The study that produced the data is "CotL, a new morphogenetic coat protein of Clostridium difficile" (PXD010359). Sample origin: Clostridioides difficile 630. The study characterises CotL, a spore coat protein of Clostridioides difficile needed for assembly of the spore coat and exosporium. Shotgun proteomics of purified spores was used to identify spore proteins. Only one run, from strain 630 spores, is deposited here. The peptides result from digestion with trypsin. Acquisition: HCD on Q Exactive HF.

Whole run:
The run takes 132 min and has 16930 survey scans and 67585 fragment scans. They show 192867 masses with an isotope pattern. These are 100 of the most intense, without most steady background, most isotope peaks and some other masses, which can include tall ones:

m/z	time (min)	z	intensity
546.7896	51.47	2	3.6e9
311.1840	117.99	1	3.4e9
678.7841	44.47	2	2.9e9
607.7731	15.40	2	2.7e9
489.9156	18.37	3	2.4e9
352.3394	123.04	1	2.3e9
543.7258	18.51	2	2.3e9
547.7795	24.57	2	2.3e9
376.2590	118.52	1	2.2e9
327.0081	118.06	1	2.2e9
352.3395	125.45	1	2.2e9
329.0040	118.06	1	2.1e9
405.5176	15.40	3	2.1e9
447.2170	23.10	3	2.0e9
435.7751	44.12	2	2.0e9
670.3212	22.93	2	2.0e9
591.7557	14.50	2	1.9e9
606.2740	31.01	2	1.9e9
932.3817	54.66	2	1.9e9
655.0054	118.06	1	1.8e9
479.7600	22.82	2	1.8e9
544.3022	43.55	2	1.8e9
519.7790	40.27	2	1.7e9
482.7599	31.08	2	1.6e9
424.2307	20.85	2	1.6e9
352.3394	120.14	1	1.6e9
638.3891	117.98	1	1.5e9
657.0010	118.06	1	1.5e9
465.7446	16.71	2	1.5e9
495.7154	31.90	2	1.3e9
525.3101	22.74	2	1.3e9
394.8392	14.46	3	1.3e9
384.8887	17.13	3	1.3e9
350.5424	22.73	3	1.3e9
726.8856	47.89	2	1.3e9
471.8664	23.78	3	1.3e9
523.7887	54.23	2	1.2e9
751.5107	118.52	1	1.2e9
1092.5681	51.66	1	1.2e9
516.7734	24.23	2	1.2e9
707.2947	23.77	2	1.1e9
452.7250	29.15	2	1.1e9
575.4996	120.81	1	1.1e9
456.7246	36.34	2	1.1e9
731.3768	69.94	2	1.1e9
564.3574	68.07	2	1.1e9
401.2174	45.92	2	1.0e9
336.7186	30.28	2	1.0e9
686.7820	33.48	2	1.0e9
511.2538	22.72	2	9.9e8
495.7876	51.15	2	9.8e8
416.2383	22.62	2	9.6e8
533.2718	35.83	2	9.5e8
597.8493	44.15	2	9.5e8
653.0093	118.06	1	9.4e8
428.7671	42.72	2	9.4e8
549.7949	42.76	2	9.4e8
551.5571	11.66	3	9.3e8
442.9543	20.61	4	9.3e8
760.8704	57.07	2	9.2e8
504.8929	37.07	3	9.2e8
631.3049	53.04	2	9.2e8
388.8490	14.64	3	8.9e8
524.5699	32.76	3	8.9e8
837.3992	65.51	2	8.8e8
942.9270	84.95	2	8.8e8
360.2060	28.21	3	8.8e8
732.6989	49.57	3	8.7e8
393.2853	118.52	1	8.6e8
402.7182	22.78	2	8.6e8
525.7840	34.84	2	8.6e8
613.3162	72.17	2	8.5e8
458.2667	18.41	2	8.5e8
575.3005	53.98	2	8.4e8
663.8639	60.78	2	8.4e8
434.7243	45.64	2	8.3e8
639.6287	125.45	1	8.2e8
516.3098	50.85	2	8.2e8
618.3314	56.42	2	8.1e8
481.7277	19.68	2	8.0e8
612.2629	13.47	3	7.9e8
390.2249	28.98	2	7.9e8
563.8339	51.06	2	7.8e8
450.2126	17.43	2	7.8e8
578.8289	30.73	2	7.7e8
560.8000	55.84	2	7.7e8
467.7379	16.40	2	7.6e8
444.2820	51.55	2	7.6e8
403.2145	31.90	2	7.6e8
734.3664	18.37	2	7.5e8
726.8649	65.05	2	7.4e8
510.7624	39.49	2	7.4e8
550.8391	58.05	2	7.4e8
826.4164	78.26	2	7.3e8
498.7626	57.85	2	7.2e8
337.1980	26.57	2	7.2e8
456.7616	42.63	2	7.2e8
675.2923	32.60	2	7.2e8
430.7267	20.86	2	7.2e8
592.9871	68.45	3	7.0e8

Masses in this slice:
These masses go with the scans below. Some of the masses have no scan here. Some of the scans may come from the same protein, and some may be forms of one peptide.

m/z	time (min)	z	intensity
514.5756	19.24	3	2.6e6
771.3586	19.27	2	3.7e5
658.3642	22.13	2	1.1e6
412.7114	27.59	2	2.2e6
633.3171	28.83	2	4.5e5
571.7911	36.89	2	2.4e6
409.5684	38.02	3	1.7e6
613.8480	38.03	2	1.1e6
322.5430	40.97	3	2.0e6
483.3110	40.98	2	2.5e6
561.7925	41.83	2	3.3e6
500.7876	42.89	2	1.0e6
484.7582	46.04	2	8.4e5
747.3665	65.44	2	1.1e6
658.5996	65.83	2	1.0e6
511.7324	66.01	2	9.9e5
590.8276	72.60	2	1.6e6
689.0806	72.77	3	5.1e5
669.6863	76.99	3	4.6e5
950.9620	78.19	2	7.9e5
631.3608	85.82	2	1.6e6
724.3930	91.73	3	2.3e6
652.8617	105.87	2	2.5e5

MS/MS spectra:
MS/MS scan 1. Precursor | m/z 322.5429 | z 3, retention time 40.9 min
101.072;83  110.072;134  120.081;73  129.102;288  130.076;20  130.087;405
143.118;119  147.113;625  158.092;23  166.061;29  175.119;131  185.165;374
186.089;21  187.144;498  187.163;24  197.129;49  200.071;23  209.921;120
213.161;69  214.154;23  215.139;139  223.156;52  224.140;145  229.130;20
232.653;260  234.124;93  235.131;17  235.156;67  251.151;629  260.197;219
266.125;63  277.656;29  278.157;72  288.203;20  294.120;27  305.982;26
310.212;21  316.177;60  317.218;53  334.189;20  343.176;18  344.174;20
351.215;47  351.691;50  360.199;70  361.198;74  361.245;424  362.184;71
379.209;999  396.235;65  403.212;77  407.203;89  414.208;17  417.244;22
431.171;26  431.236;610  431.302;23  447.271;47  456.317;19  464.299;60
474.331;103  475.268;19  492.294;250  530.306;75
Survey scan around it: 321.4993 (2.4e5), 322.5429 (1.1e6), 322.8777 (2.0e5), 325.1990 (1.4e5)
Proposed sequence: LHQIITLK (almost certain)
Protein: Transcriptional regulator, MerR family (CD630_36150, Q181L5)
Labelled peaks:
101.072,immonium Q
110.072,immonium H
129.102,y1-H2O
130.087,y1-NH3
147.113,y1
187.144,int. IT-CO
197.129,int. IT-H2O
215.139,int. IT
223.156,a2
251.151,b2
260.197,y2
266.125,int. HQ
351.215,a3
361.198,b3-H2O
361.245,y3
362.184,b3-NH3
379.209,b3
456.317,y4-H2O
464.299,a4
474.331,y4
475.268,b4-NH3
492.294,b4

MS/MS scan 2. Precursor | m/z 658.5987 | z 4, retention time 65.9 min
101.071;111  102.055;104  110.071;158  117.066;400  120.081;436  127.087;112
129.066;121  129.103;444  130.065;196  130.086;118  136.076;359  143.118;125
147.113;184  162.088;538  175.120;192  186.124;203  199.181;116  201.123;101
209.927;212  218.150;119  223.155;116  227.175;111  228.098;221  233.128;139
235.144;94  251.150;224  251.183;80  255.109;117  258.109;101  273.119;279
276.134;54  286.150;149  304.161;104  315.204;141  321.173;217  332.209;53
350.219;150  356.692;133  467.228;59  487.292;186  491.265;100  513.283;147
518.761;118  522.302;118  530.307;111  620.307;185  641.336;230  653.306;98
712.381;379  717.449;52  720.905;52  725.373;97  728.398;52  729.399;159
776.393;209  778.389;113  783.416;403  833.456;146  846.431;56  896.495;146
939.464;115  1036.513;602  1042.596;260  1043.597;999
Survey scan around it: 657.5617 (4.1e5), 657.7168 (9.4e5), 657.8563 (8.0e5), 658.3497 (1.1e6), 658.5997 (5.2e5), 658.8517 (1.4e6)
Proposed sequence: unknown

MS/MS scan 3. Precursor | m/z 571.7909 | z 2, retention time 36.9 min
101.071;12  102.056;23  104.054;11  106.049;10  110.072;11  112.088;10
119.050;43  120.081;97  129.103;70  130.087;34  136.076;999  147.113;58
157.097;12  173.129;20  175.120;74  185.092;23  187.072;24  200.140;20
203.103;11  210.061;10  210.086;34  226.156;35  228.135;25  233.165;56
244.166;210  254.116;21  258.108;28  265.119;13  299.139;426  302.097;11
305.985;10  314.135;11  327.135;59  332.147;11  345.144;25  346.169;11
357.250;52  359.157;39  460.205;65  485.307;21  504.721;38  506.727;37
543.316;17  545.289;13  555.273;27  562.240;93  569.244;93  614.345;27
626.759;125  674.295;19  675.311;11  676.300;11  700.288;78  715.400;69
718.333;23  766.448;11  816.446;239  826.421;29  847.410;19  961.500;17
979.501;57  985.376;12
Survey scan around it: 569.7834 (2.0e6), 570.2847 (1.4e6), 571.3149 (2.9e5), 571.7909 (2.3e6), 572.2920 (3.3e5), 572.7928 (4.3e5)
Proposed sequence: YYTTEQLPK (almost certain)
Protein: Transcriptional regulator, MerR family (CD630_36150, Q181L5)
Labelled peaks:
101.071,immonium Q
102.056,immonium E
129.103,y1-H2O
130.087,y1-NH3
136.076,immonium Y
147.113,y1
185.092,int. TT-H2O
203.103,int. TT
226.156,y2-H2O
244.166,y2
258.108,int. EQ
265.119,int. YT
299.139,a2
314.135,int. TTE-H2O
327.135,b2
332.147,int. TTE
357.250,y3
359.157,int. TEQ
460.205,int. TTEQ
485.307,y4
614.345,y5
715.400,y6
816.446,y7
961.500,y8-H2O
979.501,y8

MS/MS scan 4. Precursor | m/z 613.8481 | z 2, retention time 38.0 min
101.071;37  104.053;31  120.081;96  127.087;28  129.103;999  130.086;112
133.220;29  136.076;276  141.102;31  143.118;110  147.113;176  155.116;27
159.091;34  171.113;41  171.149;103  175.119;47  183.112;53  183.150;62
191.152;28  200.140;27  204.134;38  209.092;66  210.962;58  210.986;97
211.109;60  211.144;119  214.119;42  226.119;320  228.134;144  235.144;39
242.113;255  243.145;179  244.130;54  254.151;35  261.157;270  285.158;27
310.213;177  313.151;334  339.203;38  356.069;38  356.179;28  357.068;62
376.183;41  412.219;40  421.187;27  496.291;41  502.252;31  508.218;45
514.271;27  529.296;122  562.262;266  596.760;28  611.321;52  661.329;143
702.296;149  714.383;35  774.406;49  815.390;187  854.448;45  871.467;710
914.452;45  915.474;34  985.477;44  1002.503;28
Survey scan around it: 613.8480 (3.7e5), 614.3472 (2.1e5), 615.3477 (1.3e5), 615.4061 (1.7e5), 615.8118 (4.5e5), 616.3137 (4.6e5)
Proposed sequence: LNKPIVWDNK (almost certain)
Protein: Transcription antiterminator, PTS operon regulator (CD630_23280, Q185K2)
Labelled peaks:
129.103,y1-H2O
130.086,y1-NH3
147.113,y1
159.091,immonium W
200.140,a2
211.109,b2-NH3
228.134,b2
243.145,y2-H2O
244.130,y2-NH3
261.157,y2
310.213,int. PIV
339.203,b3-NH3
376.183,y3
496.291,int. PIVW
562.262,y4
611.321,int. PIVWD
661.329,y5
774.406,y6
854.448,y7-NH3
871.467,y7

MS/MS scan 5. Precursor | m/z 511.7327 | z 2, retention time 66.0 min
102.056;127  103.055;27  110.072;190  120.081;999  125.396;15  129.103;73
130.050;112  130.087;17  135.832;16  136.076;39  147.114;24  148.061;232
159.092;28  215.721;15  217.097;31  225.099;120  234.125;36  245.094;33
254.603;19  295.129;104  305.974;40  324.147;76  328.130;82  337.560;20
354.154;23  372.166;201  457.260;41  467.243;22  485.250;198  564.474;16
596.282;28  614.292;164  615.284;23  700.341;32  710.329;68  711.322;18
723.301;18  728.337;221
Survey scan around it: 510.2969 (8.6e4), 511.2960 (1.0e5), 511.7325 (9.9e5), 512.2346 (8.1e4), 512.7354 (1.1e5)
Proposed sequence: HSFLENFE (almost certain)
Protein: 2-thiocytidine tRNA biosynthesis protein TtcA (CD630_23980, Q181Y4)
Labelled peaks:
102.056,immonium E
110.072,immonium H
120.081,immonium F
130.050,y1-H2O
148.061,y1
225.099,b2
234.125,b4-H2O++
295.129,y2
354.154,b3-H2O
372.166,b3
467.243,b4-H2O
485.250,b4
596.282,b5-H2O
614.292,b5
700.341,a6
710.329,b6-H2O
728.337,b6

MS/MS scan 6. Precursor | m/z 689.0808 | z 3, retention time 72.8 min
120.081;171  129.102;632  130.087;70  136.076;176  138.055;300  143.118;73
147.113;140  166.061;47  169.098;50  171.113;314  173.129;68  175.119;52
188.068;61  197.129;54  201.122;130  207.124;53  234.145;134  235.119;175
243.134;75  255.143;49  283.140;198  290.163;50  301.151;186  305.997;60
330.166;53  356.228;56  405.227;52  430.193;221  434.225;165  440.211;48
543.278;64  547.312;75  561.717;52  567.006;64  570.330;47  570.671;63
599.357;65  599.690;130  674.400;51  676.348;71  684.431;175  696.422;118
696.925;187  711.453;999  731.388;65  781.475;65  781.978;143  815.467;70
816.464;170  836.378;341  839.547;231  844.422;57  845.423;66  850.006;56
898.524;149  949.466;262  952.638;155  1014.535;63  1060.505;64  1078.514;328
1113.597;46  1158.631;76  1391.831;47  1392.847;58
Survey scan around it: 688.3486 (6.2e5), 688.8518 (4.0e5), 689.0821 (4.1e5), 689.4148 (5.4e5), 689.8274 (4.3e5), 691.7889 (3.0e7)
Proposed sequence: VAVPHGLPENVIKPAIAIAR (almost certain)
Protein: Transcription antiterminator, PTS operon regulator (CD630_23280, Q185K2)
Labelled peaks:
143.118,a2
171.113,b2
175.119,y1
356.228,y7++
405.227,int. AVPH
440.211,int. PENV
599.357,y17+++
599.690,y17+++ 13C
674.400,b7
696.422,y13++
696.925,y13++ 13C
711.453,y7
781.475,y15++
839.547,y8
850.006,y16++
898.524,y17++
952.638,y9
1014.535,b10
1113.597,b11
1391.831,y13

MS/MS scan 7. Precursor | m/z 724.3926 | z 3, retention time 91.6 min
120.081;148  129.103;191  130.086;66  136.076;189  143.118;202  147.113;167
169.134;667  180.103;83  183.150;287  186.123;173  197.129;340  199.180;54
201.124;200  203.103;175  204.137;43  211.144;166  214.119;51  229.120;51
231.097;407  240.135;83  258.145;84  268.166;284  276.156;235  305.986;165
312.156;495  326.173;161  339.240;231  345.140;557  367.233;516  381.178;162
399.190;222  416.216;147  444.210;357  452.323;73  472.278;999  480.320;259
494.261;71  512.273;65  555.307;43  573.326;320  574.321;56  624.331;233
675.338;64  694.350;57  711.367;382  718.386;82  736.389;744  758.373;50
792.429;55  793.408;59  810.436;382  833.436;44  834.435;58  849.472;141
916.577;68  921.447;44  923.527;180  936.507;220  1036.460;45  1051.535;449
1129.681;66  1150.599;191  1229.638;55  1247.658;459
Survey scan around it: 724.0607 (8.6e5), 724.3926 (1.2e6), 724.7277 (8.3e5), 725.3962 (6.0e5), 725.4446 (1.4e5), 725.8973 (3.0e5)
Proposed sequence: no peptide assigned
Seems to contain ions of: TENVPIGVLPVDSIYTPVEK, charge 3, m/z 724.06; its peaks: y1 147.113, b2 231.097, y2 276.156, b3 345.140, b4 444.210, y4 472.278, y5 573.326, b7 711.367, y6 736.389, b8 810.436, y7 849.472, y8 936.507, y9 1051.535, y10 1150.599, y11 1247.658

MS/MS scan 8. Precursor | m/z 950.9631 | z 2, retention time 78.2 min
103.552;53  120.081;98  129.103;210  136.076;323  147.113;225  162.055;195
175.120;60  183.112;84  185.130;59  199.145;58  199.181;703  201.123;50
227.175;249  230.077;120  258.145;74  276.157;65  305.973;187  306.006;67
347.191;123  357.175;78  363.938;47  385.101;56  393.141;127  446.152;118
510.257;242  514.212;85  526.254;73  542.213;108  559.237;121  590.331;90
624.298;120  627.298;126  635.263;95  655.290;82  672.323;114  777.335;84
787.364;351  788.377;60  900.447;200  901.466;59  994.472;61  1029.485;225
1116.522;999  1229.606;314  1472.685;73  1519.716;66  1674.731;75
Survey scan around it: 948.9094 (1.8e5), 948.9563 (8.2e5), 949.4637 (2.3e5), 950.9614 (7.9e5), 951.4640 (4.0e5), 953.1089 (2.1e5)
Proposed sequence: ILSDNEISEIYNYAEK (almost certain)
Protein: Transcription antiterminator, PTS operon regulator (CD630_23280, Q185K2)
Labelled peaks:
129.103,y1-H2O
136.076,immonium Y
147.113,y1
183.112,int. LS-H2O
199.181,a2
201.123,int. LS
227.175,b2
230.077,int. DN
258.145,y2-H2O
276.157,y2
347.191,y3
357.175,int. NEI
446.152,int. SDNE
510.257,y4
526.254,b5-NH3
624.298,y5
655.290,b6-NH3
672.323,b6
787.364,y6
900.447,y7
1029.485,y8
1116.522,y9
1229.606,y10
1472.685,y12
1674.731,y14

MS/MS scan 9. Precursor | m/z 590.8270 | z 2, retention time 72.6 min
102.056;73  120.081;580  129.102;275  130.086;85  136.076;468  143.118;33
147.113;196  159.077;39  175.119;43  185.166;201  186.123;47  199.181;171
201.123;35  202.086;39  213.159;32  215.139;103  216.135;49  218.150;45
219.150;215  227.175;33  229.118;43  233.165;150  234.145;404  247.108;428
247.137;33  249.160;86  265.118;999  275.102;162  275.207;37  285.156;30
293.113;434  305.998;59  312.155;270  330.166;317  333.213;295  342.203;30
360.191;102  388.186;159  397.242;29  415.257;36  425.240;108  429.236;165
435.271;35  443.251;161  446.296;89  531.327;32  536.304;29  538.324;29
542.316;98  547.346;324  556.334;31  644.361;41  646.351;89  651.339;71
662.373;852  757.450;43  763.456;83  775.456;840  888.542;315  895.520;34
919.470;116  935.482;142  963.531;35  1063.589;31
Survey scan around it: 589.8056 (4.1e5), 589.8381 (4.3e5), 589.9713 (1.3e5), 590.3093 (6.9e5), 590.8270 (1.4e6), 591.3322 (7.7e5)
Proposed sequence: EYIIDTLVSK (almost certain)
Protein: Transcription antiterminator, PTS operon regulator (CD630_23280, Q185K2)
Labelled peaks:
102.056,a1
129.102,y1-H2O
130.086,y1-NH3
136.076,immonium Y
147.113,y1
185.166,int. LV-CO
199.181,int. II-CO
201.123,int. ID-CO
213.159,int. LV
215.139,int. TL
216.135,y2-H2O
227.175,int. II
229.118,int. ID
234.145,y2
265.118,a2
275.102,b2-H2O
293.113,b2
312.155,int. IDT-H2O
330.166,int. IDT
333.213,y3
342.203,int. IID
388.186,b3-H2O
429.236,int. DTLV
443.251,int. IIDT
446.296,y4
547.346,y5
644.361,y6-H2O
662.373,y6
757.450,y7-H2O
775.456,y7
888.542,y8

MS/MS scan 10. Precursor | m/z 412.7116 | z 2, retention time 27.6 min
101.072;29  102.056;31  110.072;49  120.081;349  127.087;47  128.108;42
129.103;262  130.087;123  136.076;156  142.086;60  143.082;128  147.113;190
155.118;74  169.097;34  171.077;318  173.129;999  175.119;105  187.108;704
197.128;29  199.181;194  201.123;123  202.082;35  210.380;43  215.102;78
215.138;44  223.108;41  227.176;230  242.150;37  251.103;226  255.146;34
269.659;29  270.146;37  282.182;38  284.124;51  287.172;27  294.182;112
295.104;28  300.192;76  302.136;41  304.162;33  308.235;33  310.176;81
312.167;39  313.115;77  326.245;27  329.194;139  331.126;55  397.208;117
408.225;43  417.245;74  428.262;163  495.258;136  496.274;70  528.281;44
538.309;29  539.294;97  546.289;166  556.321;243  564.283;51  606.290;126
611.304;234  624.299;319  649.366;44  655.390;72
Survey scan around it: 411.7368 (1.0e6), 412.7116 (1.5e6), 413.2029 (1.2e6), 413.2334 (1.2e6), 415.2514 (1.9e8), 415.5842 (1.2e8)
Proposed sequence: SLESNFK (highly likely)
Protein: 2-thiocytidine tRNA biosynthesis protein TtcA (CD630_23980, Q181Y4)
Labelled peaks:
102.056,immonium E
120.081,immonium F
129.103,y1-H2O
130.087,y1-NH3
147.113,y1
173.129,a2
201.123,b2
294.182,y2
313.115,int. ESN-H2O
331.126,int. ESN
408.225,y3
495.258,y4
606.290,y5-H2O
624.299,y5

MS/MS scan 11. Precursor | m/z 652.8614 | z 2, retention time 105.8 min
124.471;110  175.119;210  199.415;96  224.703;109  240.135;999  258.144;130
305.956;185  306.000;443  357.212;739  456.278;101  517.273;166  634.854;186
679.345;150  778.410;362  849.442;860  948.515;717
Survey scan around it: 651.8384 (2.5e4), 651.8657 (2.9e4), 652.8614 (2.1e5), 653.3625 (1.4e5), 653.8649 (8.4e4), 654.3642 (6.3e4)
Proposed sequence: [Carbamyl]-TIVVAVEEFVR (highly likely)
Protein: Small ribosomal subunit protein uS17 (rpsQ, Q18CG8)
Labelled peaks:
175.119,y1
240.135,b2-H2O
258.144,b2
357.212,b3
456.278,b4
679.345,y5
778.410,y6
849.442,y7
948.515,y8

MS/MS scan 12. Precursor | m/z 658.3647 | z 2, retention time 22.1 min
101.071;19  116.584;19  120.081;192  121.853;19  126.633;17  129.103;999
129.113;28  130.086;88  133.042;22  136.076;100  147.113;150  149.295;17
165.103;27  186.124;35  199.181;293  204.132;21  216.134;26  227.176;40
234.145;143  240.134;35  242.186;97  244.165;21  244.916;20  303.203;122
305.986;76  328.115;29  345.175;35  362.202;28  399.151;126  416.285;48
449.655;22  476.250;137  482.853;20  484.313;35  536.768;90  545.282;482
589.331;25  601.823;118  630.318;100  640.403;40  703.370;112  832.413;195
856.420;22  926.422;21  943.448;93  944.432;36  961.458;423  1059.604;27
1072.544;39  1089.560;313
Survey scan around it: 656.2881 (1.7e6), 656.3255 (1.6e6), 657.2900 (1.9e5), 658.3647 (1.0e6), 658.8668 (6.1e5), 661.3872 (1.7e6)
Proposed sequence: LLKEENLNQSK (almost certain)
Protein: Transcription antiterminator, PTS operon regulator (CD630_23280, Q185K2)
Labelled peaks:
101.071,immonium Q
129.103,y1-H2O
130.086,y1-NH3
147.113,y1
199.181,a2
216.134,y2-H2O
227.176,b2
234.145,y2
242.186,int. LK
345.175,y3-NH3
362.202,y3
476.250,y4
484.313,b4
536.768,y9-NH3++
545.282,y9++
589.331,y5
601.823,y10++
703.370,y6
832.413,y7
943.448,y8-H2O
944.432,y8-NH3
961.458,y8
1089.560,y9

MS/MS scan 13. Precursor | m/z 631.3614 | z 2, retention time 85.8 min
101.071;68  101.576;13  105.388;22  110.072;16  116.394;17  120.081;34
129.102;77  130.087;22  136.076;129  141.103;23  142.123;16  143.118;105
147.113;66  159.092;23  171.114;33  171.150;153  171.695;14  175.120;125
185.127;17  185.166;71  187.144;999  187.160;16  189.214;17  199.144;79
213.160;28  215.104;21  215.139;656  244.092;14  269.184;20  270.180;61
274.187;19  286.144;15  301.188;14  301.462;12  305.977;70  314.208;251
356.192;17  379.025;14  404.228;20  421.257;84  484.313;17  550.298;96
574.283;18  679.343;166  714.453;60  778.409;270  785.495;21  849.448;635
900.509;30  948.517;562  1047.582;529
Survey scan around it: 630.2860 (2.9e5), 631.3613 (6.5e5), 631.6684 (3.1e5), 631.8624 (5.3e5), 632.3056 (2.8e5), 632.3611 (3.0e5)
Relative to scan 11, the neutral mass is about 43.00 Da lighter. Recurring here: scan 11's y1, y5, y6, y7 and y8. Moved by the same mass: scan 11's b2 to 215.139, b3 to 314.208.
Proposed sequence: TIVVAVEEFVR (almost certain)
Protein: Small ribosomal subunit protein uS17 (rpsQ, Q18CG8)
Labelled peaks:
120.081,immonium F
143.118,int. VA-CO
171.114,int. VA
171.150,int. VV-CO
175.120,y1
185.166,int. IV-CO
187.144,a2
199.144,int. VV
213.160,int. IV
215.139,b2
270.180,int. VVA
274.187,y2
314.208,b3
404.228,y3-NH3
421.257,y3
484.313,b5
550.298,y4
679.343,y5
778.409,y6
849.448,y7
948.517,y8
1047.582,y9

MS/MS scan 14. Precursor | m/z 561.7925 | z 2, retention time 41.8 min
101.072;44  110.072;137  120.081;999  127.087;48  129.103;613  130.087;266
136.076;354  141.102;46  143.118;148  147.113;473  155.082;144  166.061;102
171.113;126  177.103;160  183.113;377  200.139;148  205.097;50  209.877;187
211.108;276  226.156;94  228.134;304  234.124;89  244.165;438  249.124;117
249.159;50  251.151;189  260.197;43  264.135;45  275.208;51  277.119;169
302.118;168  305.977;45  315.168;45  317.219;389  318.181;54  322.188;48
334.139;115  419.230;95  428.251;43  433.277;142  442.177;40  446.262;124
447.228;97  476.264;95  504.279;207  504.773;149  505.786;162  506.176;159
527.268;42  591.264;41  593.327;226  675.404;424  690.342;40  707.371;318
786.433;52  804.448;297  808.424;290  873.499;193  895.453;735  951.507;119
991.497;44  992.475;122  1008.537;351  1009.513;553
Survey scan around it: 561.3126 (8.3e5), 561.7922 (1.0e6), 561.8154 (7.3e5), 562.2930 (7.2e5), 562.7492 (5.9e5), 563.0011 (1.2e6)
Proposed sequence: LNSTNFEGIK (almost certain)
Protein: 2-thiocytidine tRNA biosynthesis protein TtcA (CD630_23980, Q181Y4)
Labelled peaks:
120.081,immonium F
129.103,y1-H2O
130.087,y1-NH3
143.118,int. GI-CO
147.113,y1
171.113,int. GI
200.139,a2
211.108,b2-NH3
228.134,b2
249.124,int. FE-CO
260.197,y2
277.119,int. FE
315.168,b3
317.219,y3
334.139,int. FEG
428.251,y4-H2O
446.262,y4
447.228,int. FEGI
593.327,y5
690.342,y6-NH3
707.371,y6
808.424,y7
895.453,y8
991.497,y9-H2O
992.475,y9-NH3

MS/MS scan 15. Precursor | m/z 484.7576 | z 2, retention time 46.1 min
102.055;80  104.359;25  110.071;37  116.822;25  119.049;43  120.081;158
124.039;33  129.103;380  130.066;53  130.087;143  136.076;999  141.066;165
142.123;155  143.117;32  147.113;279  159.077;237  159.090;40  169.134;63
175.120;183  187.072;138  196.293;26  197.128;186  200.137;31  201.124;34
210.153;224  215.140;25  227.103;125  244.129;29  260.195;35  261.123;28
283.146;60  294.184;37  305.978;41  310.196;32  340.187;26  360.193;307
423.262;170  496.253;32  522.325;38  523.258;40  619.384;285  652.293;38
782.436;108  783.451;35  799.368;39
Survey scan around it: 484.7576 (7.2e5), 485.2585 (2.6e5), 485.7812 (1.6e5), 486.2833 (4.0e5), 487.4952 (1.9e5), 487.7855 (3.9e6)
Proposed sequence: GEYPVYIK (highly likely)
Protein: 6-phospho-beta-glucosidase, bglA1 (bglA1, Q184R5)
Labelled peaks:
102.055,immonium E
129.103,y1-H2O
130.087,y1-NH3
136.076,immonium Y
147.113,y1
159.077,a2
169.134,int. PV-CO
187.072,b2
197.128,int. PV
260.195,y2
261.123,int. YP
310.196,y5++
360.193,int. YPV
423.262,y3
522.325,y4
523.258,int. YPVY
619.384,y5
782.436,y6

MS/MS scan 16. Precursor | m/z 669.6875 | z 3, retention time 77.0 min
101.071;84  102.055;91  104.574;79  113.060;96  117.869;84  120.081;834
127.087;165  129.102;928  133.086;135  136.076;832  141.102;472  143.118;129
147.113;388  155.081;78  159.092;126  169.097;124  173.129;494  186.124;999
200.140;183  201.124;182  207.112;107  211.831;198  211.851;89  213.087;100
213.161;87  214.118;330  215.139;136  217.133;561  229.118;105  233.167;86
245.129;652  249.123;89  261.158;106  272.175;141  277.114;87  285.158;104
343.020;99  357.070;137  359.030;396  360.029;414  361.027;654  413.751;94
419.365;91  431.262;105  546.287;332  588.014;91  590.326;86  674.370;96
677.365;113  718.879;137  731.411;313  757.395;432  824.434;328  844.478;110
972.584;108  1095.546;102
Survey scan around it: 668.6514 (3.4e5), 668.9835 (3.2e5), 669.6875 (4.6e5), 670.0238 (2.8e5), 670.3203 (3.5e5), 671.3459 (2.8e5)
Proposed sequence: NVPFISYNEVLGKN[Deamidated]GINK (highly likely)
Protein: Transcription antiterminator, PTS operon regulator (CD630_23280, Q185K2)
Labelled peaks:
102.055,immonium E
120.081,immonium F
129.102,y1-H2O
136.076,immonium Y
147.113,y1
186.124,a2
214.118,b2
261.158,y2
431.262,y4
546.287,y5
674.370,y6
718.879,y13++
731.411,y7
844.478,y8

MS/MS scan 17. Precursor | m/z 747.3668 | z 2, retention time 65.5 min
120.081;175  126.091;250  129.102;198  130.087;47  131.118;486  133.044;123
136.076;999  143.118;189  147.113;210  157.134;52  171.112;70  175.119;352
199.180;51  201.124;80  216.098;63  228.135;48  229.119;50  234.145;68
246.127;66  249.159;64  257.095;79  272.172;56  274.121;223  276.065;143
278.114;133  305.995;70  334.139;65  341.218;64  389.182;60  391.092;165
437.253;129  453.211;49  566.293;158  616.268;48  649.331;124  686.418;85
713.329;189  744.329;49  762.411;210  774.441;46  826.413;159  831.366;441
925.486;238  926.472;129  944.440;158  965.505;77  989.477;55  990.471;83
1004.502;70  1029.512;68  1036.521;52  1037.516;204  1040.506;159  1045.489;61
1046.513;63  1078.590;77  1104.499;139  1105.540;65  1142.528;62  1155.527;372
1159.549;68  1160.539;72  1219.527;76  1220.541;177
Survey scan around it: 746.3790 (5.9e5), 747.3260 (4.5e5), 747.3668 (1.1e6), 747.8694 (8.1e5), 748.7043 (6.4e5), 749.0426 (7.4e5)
Proposed sequence: GLYNTLSQYYDR picked at isotope +1 (highly likely)
Protein: 6-phospho-beta-glucosidase, bglA1 (bglA1, Q184R5)
Labelled peaks:
136.076,immonium Y
143.118,a2
171.112,b2
175.119,y1
453.211,y3
616.268,y4
744.329,y5
831.366,y6
944.440,y7
1040.506,b9
1045.489,y8
1142.528,y9-NH3
1159.549,y9

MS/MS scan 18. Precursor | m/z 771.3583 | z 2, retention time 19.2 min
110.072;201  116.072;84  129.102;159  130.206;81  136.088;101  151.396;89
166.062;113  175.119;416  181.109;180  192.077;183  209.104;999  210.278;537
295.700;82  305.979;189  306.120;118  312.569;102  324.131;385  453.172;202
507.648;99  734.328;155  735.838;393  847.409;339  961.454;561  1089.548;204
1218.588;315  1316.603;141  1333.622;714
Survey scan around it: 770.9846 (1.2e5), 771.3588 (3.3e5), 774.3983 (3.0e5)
Proposed sequence: AHDEKNIC[Carbamidomethyl]NIGDR (almost certain)
Protein: Small ribosomal subunit protein uS17 (rpsQ, Q18CG8)
Labelled peaks:
110.072,immonium H
175.119,y1
181.109,a2
209.104,b2
306.120,b3-H2O
324.131,b3
453.172,b4
734.328,y6
735.838,y12++
847.409,y7
961.454,y8
1089.548,y9
1218.588,y10
1316.603,y11-NH3
1333.622,y11

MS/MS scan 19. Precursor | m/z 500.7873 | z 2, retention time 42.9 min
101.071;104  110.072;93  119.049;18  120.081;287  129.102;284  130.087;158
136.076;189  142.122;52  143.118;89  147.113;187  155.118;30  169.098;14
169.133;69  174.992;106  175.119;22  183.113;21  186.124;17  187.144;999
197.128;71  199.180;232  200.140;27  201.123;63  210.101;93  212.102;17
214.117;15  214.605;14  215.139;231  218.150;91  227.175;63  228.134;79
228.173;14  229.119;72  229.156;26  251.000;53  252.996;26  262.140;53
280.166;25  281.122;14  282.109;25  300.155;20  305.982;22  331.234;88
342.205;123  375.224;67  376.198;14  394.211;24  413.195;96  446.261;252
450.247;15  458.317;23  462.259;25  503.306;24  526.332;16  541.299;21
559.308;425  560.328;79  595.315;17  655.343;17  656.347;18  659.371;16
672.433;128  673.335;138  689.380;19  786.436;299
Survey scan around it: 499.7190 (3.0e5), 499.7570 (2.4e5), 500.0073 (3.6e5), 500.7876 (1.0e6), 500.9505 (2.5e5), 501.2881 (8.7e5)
Proposed sequence: TIINPSLDK (highly likely)
Protein: Transcription antiterminator, PTS operon regulator (CD630_23280, Q185K2)
Labelled peaks:
129.102,y1-H2O
130.087,y1-NH3
147.113,y1
183.113,int. SL-H2O
187.144,a2
197.128,b2-H2O
199.180,int. II-CO
200.140,int. IN-CO
201.123,int. SL
212.102,int. NP
215.139,b2
227.175,int. II
228.134,int. IN
229.119,int. LD
262.140,y2
375.224,y3
462.259,y4
541.299,y5-H2O
559.308,y5
655.343,y6-H2O
786.436,y7

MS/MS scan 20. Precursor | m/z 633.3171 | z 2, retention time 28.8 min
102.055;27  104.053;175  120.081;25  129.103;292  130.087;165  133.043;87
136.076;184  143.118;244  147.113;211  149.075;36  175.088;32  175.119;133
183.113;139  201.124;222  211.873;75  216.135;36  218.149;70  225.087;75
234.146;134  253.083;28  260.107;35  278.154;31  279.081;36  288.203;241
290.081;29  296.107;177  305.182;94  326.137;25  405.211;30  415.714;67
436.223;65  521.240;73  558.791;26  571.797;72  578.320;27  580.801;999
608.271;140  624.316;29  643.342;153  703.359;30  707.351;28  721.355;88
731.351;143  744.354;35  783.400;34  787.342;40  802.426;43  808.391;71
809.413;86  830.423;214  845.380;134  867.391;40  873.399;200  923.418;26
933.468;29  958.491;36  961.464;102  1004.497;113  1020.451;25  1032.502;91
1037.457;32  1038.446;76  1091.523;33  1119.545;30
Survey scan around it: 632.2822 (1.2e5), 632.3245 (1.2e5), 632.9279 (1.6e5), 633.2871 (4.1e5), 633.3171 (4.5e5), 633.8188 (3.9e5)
Proposed sequence: REAMGSVVMASK (about even)
Protein: Transcription antiterminator, PTS operon regulator (CD630_23280, Q185K2), if the peptide is right
Labelled peaks:
102.055,immonium E
104.053,immonium M
129.103,y1-H2O
130.087,y1-NH3
147.113,y1
216.135,y2-H2O
234.146,y2
260.107,int. AMG
305.182,y3
415.714,b8++
436.223,y4
624.316,precursor-H2O++
703.359,a7
731.351,b7
802.426,a8
830.423,b8
933.468,a9
961.464,b9
1032.502,b10
1091.523,y11-H2O
1119.545,b11
Looks chimeric with: EVDNSLSGGEMK, charge 2, m/z 633.29; its peaks: y2 278.154, y5 521.240, y6 608.271, y7 721.355, y8 808.391, y10 1037.457

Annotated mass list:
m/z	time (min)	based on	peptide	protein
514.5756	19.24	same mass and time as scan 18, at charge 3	AHDEKNIC[Carbamidomethyl]NIGDR	rpsQ
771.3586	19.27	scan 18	AHDEKNIC[Carbamidomethyl]NIGDR	rpsQ
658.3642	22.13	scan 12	LLKEENLNQSK	Transcription antiterminator, PTS operon regulator (Q185K2)
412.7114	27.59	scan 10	SLESNFK	2-thiocytidine tRNA biosynthesis protein TtcA (Q181Y4)
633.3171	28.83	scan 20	REAMGSVVMASK (uncertain)	Transcription antiterminator, PTS operon regulator (Q185K2), if the peptide is right
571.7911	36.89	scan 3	YYTTEQLPK	Transcriptional regulator, MerR family (Q181L5)
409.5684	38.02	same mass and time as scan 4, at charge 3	LNKPIVWDNK	Transcription antiterminator, PTS operon regulator (Q185K2)
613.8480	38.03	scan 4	LNKPIVWDNK	Transcription antiterminator, PTS operon regulator (Q185K2)
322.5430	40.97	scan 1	LHQIITLK	Transcriptional regulator, MerR family (Q181L5)
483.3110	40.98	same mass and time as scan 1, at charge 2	LHQIITLK	Transcriptional regulator, MerR family (Q181L5)
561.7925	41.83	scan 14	LNSTNFEGIK	2-thiocytidine tRNA biosynthesis protein TtcA (Q181Y4)
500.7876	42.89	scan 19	TIINPSLDK	Transcription antiterminator, PTS operon regulator (Q185K2)
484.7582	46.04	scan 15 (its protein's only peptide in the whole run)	GEYPVYIK	bglA1 (rests on one peptide)
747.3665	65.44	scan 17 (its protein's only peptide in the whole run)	GLYNTLSQYYDR picked at isotope +1	bglA1 (rests on one peptide)
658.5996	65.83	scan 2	unlabelled	-
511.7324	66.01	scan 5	HSFLENFE	2-thiocytidine tRNA biosynthesis protein TtcA (Q181Y4)
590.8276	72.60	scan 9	EYIIDTLVSK	Transcription antiterminator, PTS operon regulator (Q185K2)
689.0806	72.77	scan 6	VAVPHGLPENVIKPAIAIAR	Transcription antiterminator, PTS operon regulator (Q185K2)
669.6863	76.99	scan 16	NVPFISYNEVLGKN[Deamidated]GINK	Transcription antiterminator, PTS operon regulator (Q185K2)
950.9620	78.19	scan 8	ILSDNEISEIYNYAEK	Transcription antiterminator, PTS operon regulator (Q185K2)
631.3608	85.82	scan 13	TIVVAVEEFVR	rpsQ
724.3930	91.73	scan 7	unlabelled	-
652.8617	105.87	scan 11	[Carbamyl]-TIVVAVEEFVR	rpsQ

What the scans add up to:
- Scans 1 and 3: 2 peptides of Transcriptional regulator, MerR family (CD630_36150, Q181L5). These scans cover residues 40-56 of its 270 residues.
- Scans 4, 6, 8, 9, 12, 16 and 19: 7 peptides of Transcription antiterminator, PTS operon regulator (CD630_23280, Q185K2). These scans cover residues 96-106, 429-444, 539-547, 808-825, 862-871 and 901-930 of its 979 residues. Scan 20 may belong here too.
- Scans 5, 10 and 14: 3 peptides of 2-thiocytidine tRNA biosynthesis protein TtcA (CD630_23980, Q181Y4). These scans cover residues 187-196, 245-251 and 279-286 of its 286 residues.
- Scans 11, 13 and 18: 2 peptides of Small ribosomal subunit protein uS17 (rpsQ, Q18CG8). These scans cover residues 21-31 and 47-59 of its 84 residues.
- Scans 15 and 17: 2 peptides of 6-phospho-beta-glucosidase, bglA1 (bglA1, Q184R5). These scans cover residues 282-289 and 358-369 of its 481 residues.